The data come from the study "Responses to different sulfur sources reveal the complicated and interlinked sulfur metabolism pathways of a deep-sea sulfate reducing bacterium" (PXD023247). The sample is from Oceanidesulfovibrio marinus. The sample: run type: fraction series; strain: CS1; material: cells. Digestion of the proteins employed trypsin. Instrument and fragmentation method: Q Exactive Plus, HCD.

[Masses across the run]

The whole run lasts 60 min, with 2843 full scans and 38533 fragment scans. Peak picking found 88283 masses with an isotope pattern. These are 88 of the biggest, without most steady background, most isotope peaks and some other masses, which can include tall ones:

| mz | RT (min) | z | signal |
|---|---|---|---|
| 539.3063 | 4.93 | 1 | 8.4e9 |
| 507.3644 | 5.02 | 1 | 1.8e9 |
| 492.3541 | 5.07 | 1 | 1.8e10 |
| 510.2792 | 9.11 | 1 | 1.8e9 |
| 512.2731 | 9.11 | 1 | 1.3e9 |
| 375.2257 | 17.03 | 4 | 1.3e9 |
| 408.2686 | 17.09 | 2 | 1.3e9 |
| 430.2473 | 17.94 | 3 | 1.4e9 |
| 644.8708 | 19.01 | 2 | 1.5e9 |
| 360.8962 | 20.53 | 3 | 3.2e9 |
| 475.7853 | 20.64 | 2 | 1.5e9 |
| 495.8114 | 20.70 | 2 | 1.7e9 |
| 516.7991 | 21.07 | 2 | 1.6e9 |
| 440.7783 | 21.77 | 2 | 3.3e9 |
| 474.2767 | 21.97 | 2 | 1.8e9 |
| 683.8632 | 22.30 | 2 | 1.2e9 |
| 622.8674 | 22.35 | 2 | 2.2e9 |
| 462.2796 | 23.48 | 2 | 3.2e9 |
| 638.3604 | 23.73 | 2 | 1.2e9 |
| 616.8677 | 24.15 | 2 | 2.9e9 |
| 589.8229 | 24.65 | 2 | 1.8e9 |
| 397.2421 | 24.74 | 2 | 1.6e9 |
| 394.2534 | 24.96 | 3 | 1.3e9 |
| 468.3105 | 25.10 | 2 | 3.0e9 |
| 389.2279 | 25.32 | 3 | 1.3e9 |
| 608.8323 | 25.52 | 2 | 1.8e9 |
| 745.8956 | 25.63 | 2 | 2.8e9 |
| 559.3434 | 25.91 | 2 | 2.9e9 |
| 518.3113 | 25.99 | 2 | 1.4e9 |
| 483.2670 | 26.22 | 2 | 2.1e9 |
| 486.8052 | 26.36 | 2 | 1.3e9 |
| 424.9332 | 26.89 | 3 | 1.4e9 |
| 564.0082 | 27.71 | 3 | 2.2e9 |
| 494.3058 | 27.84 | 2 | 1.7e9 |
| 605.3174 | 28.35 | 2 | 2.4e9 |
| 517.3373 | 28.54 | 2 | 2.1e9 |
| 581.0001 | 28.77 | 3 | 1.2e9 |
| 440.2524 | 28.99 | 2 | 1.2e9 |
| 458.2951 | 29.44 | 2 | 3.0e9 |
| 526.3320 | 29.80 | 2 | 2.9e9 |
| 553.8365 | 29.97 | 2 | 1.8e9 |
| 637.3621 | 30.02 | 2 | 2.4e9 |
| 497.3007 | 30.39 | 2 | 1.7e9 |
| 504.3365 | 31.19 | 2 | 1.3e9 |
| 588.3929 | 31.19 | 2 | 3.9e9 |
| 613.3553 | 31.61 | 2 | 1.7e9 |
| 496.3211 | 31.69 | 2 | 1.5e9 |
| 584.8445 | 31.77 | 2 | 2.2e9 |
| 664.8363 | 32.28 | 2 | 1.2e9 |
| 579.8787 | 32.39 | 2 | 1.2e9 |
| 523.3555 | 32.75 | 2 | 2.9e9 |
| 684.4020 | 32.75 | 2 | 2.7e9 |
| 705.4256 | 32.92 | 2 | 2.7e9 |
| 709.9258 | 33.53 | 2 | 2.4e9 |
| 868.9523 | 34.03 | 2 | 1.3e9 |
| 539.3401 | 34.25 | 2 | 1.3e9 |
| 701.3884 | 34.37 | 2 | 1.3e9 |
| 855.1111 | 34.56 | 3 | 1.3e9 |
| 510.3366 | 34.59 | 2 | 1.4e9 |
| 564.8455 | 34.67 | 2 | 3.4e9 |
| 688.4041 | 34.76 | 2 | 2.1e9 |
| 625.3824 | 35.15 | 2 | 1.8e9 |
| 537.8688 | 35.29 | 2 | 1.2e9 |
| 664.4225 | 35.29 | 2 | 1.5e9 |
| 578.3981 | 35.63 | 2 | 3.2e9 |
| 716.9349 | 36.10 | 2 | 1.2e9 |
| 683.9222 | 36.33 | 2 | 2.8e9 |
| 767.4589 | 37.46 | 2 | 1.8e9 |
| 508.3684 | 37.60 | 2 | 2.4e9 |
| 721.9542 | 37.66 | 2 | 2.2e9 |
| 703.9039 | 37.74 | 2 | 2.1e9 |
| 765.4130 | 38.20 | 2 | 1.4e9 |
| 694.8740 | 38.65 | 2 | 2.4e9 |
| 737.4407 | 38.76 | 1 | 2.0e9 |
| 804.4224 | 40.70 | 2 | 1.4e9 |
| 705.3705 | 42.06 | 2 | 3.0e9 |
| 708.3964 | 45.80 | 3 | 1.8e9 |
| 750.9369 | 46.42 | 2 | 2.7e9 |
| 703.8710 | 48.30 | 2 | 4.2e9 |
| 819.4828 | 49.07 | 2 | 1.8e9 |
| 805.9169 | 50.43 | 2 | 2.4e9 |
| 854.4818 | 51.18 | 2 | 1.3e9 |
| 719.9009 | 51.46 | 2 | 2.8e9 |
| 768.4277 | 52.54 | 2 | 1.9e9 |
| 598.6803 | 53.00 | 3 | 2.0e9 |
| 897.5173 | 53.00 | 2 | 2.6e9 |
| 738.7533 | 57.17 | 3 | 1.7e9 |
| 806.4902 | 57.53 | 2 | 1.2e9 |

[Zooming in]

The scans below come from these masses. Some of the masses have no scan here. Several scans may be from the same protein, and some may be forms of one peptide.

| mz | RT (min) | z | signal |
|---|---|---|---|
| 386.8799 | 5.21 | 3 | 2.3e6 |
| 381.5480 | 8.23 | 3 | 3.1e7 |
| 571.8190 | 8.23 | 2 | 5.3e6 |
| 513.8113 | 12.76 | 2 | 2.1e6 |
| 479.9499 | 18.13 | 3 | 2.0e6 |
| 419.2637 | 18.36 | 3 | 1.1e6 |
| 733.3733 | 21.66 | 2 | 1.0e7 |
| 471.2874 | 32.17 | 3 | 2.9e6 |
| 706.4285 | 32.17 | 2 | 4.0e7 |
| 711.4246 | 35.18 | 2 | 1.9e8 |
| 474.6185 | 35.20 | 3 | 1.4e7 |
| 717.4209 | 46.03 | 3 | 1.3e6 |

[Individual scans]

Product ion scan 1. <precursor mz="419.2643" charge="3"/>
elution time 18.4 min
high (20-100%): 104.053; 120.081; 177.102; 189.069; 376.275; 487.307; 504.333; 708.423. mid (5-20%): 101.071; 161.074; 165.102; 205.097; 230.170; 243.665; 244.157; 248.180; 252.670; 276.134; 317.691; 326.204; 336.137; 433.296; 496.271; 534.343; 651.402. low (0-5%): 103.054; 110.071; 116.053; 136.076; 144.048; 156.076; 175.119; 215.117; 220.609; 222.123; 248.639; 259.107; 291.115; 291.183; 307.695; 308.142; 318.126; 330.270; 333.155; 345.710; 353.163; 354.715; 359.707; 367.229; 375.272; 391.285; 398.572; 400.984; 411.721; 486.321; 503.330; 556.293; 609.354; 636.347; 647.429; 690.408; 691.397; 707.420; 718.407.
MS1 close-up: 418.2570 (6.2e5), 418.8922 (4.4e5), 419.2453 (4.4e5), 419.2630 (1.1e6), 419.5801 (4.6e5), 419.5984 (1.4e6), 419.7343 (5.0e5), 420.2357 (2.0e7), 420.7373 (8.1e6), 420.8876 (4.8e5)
What each peak is:
y1 +K(+229.16)	376.28
y2 +G	433.30
y3 +T	534.34
y4 +I	647.43
b1 +(+229.16)-H	367.23
b2 +E	496.27
b2++	248.64
b3 +I	609.35
immonium H	110.07
tag ion	230.17
Best candidate: (+229.16)-HEIITGK(+229.16)
How sure: good, 85%

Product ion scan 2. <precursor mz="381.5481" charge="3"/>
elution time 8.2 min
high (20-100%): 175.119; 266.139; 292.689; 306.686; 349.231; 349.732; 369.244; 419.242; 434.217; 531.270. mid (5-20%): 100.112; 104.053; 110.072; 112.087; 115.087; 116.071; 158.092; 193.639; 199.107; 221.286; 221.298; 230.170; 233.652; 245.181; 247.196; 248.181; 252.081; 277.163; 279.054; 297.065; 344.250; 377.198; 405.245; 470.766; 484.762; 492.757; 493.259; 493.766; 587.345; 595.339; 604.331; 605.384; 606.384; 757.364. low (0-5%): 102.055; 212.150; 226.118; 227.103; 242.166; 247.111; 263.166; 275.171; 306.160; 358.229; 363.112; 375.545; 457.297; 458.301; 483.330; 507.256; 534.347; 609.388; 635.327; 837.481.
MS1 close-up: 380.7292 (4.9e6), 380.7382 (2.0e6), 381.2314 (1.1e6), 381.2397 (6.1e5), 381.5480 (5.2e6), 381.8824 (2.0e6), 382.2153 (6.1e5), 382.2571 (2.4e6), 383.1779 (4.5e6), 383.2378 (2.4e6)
What each peak is:
y1 +R	175.12
y2 +M	306.16
y3 +A	377.20
y4 +G	434.22
y5 +P	531.27
y5++	266.14
y7 +PE	757.36
b1++ +(+229.16)-R	193.64
b2++ +P	242.17
b3++ +E	306.69
b6 +PGA	837.48
b6++	419.24
b7++ +M	484.76
y1-NH3	158.09
b2-NH3++	233.65
b3-NH3	595.34
precursor-H2O+++	375.55
internal PE-CO	199.11
internal PGA	226.12
internal PE	227.10
immonium E	102.06
immonium M	104.05
immonium R-NH3	112.09
tag ion	230.17
Best candidate: (+229.16)-RPEPGAMR
How sure: firm, 99%

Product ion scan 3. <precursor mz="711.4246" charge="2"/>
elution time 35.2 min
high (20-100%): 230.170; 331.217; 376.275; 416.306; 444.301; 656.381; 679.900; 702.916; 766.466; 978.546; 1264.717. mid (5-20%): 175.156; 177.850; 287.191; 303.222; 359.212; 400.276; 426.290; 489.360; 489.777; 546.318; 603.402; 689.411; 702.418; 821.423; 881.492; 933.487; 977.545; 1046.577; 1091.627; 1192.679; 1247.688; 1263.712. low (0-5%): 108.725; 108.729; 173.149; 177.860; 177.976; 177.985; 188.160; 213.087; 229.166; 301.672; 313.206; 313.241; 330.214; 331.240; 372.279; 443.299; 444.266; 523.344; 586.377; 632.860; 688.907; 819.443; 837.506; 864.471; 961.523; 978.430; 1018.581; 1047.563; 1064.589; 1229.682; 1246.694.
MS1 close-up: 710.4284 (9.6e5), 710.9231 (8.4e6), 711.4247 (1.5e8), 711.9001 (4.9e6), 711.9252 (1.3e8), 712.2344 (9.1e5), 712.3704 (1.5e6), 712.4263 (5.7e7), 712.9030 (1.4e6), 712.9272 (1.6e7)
What each peak is:
y1 +K(+229.16)	376.28
y2 +L	489.36
y3 +N	603.40
y4 +Y	766.47
y5 +D	881.49
y6 +P	978.55
y6++	489.78
y7 +L	1091.63
y7++	546.32
b1 +(+229.16)-T	331.22
b2 +L	444.30
b4 +PD	656.38
b5 +Y	819.44
b6 +N	933.49
b7 +L	1046.58
y3-NH3	586.38
y5-NH3	864.47
y6-NH3	961.52
b2-H2O	426.29
b3-H2O	523.34
a1	303.22
a2	416.31
a7	1018.58
precursor-H2O++	702.42
precursor-NH3++	702.92
internal PD	213.09
tag ion	230.17
Best candidate: (+229.16)-TLPDYNLK(+229.16)
How sure: firm, 99%

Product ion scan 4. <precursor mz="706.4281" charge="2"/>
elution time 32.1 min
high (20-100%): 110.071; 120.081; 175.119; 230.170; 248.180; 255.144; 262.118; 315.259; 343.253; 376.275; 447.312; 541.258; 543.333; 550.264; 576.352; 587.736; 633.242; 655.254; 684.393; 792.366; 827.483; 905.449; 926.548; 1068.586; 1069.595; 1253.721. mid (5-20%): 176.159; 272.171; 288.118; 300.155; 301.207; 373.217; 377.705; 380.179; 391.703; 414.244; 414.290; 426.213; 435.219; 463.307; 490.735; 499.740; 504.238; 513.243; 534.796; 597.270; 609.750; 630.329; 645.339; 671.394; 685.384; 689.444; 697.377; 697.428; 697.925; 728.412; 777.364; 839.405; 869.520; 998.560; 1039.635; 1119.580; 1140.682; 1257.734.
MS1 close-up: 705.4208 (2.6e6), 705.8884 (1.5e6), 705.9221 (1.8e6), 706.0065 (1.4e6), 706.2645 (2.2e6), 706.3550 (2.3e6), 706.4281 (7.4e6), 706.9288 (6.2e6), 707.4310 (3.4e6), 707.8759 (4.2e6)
What each peak is:
y1 +R	175.12
y2 +P	272.17
y3 +T	373.22
y8	869.52
y9 +E	998.56
y10 +A	1069.60
b1 +(+229.16)-L	343.25
b2 +A	414.29
b3 +E	543.33
b4 +Q	671.39
b5 +G	728.41
b6 +V	827.48
b7 +V	926.55
b8 +I	1039.64
b9 +T	1140.68
y2-NH3	255.14
a1	315.26
tag ion	230.17
Best candidate: (+229.16)-LAEQGVVITPR
How sure: firm, 99%

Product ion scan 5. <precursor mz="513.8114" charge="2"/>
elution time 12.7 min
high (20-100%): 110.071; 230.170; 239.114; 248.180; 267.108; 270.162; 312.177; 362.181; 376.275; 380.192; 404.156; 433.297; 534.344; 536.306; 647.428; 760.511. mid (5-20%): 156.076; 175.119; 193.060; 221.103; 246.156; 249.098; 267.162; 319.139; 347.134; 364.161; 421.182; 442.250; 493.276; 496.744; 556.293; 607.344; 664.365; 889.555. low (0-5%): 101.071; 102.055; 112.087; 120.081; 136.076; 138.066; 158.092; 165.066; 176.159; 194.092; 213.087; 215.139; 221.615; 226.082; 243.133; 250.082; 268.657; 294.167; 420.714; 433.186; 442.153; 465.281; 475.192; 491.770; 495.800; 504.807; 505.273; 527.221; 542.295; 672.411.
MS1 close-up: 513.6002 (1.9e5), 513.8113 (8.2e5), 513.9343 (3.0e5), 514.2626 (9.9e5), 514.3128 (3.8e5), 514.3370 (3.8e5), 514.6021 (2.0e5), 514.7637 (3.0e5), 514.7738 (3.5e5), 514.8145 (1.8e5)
Compared with scan 1, the neutral mass is about 229.16 Da lighter. Shared peaks include scan 1's y1, y2, y3 and y4. Shifted by that mass: that scan's b2 to 267.11, b3 to 380.19.
What each peak is:
y1 +K(+229.16)	376.28
y2 +G	433.30
y3 +T	534.34
y4 +I	647.43
y5 +I	760.51
y6 +E	889.56
b2 +HE	267.11
b3 +I	380.19
b4 +I	493.28
b2-H2O	249.10
b3-H2O	362.18
a2	239.11
a4	465.28
precursor-H2O++	504.81
internal IT	215.14
internal EI	243.13
immonium E	102.06
immonium H	110.07
tag ion	230.17
Best candidate: HEIITGK(+229.16)
How sure: firm, 99%

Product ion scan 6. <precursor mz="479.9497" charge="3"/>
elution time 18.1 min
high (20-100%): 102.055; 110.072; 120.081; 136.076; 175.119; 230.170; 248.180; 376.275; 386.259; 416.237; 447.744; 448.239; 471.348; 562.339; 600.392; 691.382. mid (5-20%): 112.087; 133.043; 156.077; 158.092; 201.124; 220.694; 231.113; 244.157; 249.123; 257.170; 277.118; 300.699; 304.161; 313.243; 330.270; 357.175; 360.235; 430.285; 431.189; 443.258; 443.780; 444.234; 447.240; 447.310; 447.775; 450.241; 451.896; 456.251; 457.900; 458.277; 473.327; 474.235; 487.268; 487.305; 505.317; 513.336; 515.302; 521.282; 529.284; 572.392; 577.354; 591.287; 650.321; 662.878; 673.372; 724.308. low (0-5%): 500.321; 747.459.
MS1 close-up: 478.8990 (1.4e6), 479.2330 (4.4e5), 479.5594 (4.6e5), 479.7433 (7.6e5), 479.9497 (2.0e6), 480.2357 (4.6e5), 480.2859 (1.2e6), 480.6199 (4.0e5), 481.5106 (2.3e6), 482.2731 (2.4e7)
What each peak is:
y1 +K(+229.16)	376.28
y2 +E	505.32
y3 +G	562.34
y4 +E	691.38
y7++ +K(+229.16)EF	662.88
b2 +IK(+229.16)	471.35
b3 +E	600.39
b3++	300.70
b4 +F	747.46
y2-H2O	487.31
y2-H2O++	244.16
y4-H2O	673.37
a3	572.39
immonium E	102.06
immonium F	120.08
tag ion	230.17
Best candidate: IK(+229.16)EFEGEK(+229.16)
How sure: firm, 99%

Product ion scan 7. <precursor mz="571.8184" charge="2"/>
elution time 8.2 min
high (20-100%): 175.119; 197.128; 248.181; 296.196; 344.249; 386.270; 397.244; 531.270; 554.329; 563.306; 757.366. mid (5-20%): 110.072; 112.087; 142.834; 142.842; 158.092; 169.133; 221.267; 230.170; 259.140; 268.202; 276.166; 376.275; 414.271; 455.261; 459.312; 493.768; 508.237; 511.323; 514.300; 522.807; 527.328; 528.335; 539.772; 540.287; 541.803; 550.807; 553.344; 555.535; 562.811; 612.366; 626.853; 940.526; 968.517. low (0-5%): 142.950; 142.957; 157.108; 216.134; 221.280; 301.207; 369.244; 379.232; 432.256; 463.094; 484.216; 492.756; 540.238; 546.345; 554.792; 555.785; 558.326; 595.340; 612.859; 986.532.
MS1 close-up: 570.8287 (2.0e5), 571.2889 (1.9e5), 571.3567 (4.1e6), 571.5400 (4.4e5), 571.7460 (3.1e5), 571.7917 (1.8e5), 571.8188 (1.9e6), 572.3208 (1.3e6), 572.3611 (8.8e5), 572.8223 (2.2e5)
The same neutral mass as scan 2, at another charge and at about the same time. The peaks in common include scan 2's y1, y5 and y7.
What each peak is:
y1 +R	175.12
y5	531.27
y7 +PE	757.37
b1 +(+229.16)-R	386.27
b3 +PE	612.37
b7	968.52
y1-H2O	157.11
y1-NH3	158.09
b3-NH3	595.34
a7	940.53
precursor-H2O++	562.81
precursor-NH3++	563.31
immonium R-NH3	112.09
tag ion	230.17
Best candidate: (+229.16)-RPEPGAMR
How sure: fair, 75%

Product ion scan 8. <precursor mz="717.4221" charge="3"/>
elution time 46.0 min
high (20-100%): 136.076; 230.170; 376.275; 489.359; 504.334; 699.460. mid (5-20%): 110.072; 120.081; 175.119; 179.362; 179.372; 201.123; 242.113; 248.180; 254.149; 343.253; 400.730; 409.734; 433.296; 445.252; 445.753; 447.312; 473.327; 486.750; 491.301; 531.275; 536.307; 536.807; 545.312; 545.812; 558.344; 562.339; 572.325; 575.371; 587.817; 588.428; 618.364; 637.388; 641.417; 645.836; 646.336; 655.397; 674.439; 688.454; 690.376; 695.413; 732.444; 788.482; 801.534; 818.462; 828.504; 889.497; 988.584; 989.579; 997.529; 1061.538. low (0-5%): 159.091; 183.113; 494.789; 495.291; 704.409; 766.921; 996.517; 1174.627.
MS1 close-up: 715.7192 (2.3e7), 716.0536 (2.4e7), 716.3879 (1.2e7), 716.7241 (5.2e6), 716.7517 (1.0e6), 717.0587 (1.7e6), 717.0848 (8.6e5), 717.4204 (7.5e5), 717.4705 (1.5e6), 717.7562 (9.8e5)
What each peak is:
y1 +K(+229.16)	376.28
y2 +Q	504.33
y4 +GI	674.44
y5 +N	788.48
b1 +(+229.16)-L	343.25
b5	655.40
b6 +Y	818.46
b7 +A	889.50
b5-H2O	637.39
immonium Y	136.08
tag ion	230.17
Best candidate: (+229.16)-LPAGSYAVTASLNGIQK(+229.16) selected as M+2
How sure: firm, 99%

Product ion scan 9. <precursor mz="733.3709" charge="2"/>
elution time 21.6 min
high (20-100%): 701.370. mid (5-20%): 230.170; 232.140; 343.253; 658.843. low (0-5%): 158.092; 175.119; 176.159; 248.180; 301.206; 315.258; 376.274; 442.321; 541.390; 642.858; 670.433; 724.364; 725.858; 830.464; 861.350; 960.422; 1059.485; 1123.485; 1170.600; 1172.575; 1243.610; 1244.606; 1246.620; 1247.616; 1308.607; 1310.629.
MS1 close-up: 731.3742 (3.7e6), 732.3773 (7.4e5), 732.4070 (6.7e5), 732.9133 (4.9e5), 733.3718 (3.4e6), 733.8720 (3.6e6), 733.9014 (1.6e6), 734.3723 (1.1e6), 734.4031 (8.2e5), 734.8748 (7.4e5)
What each peak is:
y1 +R	175.12
y2 +G	232.14
y9	1123.49
b1 +(+229.16)-I	343.25
b2 +V	442.32
b3 +V	541.39
b4 +E	670.43
b5 +C(+57.02)	830.46
y1-NH3	158.09
y7-CH4SO	861.35
y8-CH4SO	960.42
y9-CH4SO	1059.49
b8-CH4SO	1170.60
a1	315.26
precursor-CH4SO++	701.37
precursor-H2O++	724.36
tag ion	230.17
Best candidate: (+229.16)-IVVEC(+57.02)M(+15.99)QEGR
How sure: firm, 99%

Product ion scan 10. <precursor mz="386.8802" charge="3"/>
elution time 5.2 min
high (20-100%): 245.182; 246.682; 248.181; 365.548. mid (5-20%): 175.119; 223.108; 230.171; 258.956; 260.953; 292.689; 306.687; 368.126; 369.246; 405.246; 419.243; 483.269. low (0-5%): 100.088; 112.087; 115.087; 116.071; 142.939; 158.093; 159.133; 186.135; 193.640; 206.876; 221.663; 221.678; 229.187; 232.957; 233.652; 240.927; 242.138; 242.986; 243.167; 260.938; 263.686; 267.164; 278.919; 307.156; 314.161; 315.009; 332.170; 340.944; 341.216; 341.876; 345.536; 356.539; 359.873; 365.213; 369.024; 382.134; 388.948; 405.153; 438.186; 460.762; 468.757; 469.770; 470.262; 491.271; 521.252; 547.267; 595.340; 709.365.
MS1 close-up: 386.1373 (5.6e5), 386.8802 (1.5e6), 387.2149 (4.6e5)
Relative to scan 2, the neutral mass is about 16.00 Da heavier. Shared peaks include that scan's b1++, b3++, b6++ and y1. Moved by the same mass: scan 2's y5 to 547.27.
What each peak is:
y1 +R	175.12
y5	547.27
b1++ +(+229.16)-R	193.64
b3++ +PE	306.69
b6++ +PGA	419.24
y1-NH3	158.09
y5-CH4SO	483.27
y7-CH4SO	709.37
b2-NH3++	233.65
b3-NH3	595.34
precursor-CH4SO+++	365.55
immonium R-NH3	112.09
tag ion	230.17
Best candidate: (+229.16)-RPEPGAM(+15.99)R
How sure: good, 90%

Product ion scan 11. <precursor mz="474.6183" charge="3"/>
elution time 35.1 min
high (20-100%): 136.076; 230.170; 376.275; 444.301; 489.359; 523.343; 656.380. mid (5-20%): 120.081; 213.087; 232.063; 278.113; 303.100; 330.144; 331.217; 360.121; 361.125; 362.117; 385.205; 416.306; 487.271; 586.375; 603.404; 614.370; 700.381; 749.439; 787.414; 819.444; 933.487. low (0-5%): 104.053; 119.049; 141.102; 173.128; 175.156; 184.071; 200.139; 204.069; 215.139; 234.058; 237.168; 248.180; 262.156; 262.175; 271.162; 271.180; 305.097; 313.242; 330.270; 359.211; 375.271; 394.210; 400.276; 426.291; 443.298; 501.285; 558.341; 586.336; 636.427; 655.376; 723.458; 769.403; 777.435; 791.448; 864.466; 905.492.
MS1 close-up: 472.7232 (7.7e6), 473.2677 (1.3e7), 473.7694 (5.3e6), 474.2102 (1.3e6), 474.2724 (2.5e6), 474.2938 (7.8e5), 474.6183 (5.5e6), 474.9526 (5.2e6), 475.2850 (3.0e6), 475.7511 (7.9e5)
The same neutral mass as scan 3, at another charge and at about the same time. Recurring here: that scan's b1, b2, b4, b5, b6, y1, y2 and y3.
What each peak is:
y1 +K(+229.16)	376.28
y2 +L	489.36
y3 +N	603.40
b1 +(+229.16)-T	331.22
b2 +L	444.30
b4 +PD	656.38
b5 +Y	819.44
b6 +N	933.49
y3-NH3	586.38
y4-NH3	749.44
y5-NH3	864.47
b2-H2O	426.29
b3-H2O	523.34
a2	416.31
a5	791.45
a6	905.49
internal PD	213.09
internal YN	278.11
immonium Y	136.08
tag ion	230.17
Best candidate: (+229.16)-TLPDYNLK(+229.16)
How sure: firm, 99%
Looks chimeric with: (+229.16)-EQVNSLFK(+229.16)/3 at m/z 474.95, with b2 487.27, b3 586.34, y3 636.43, b4 700.38, y4 723.46, b5 787.41

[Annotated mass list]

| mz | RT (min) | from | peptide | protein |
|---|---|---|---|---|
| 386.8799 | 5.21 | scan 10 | (+229.16)-RPEPGAM(+15.99)R | Dynamin family protein (A0ABX6NHM7) |
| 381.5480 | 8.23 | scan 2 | (+229.16)-RPEPGAMR | Dynamin family protein (A0ABX6NHM7) |
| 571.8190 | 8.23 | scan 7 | (+229.16)-RPEPGAMR (uncertain) | Dynamin family protein (A0ABX6NHM7), if the peptide is right |
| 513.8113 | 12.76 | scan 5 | HEIITGK(+229.16) | HTH gntR-type domain-containing protein (A0A6P1ZIK3) |
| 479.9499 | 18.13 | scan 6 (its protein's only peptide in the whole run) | IK(+229.16)EFEGEK(+229.16) | Uncharacterized protein (A0A6P1ZLS7) (rests on one peptide) |
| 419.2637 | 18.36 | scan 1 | (+229.16)-HEIITGK(+229.16) | HTH gntR-type domain-containing protein (A0A6P1ZIK3) |
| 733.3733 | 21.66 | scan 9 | (+229.16)-IVVEC(+57.02)M(+15.99)QEGR | HTH gntR-type domain-containing protein (A0A6P1ZIK3) |
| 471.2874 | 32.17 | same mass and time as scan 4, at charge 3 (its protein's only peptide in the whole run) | (+229.16)-LAEQGVVITPR | Radical SAM protein (A0ABX6NAA5) (rests on one peptide) |
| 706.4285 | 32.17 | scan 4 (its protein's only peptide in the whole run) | (+229.16)-LAEQGVVITPR | Radical SAM protein (A0ABX6NAA5) (rests on one peptide) |
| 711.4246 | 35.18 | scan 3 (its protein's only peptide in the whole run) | (+229.16)-TLPDYNLK(+229.16) | Carboxypeptidase regulatory-like domain-containing protein (A0A6P1ZHN7) (rests on one peptide) |
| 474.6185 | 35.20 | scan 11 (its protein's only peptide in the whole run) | (+229.16)-TLPDYNLK(+229.16) | Carboxypeptidase regulatory-like domain-containing protein (A0A6P1ZHN7) (rests on one peptide) |
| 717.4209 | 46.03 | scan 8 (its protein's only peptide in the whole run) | (+229.16)-LPAGSYAVTASLNGIQK(+229.16) selected as M+2 | Carboxypeptidase regulatory-like domain-containing protein (A0A6P1ZHN7) (rests on one peptide) |

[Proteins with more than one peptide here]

- Scans 1, 5 and 9: 2 peptides of HTH gntR-type domain-containing protein (DQK91_07995, A0A6P1ZIK3). These scans cover residues 20-26 and 185-194 of its 217 residues.
- Scans 3, 8 and 11: 2 peptides of Carboxypeptidase regulatory-like domain-containing protein (DQK91_13125, A0A6P1ZHN7). These scans cover residues 59-66 and 104-120 of its 137 residues.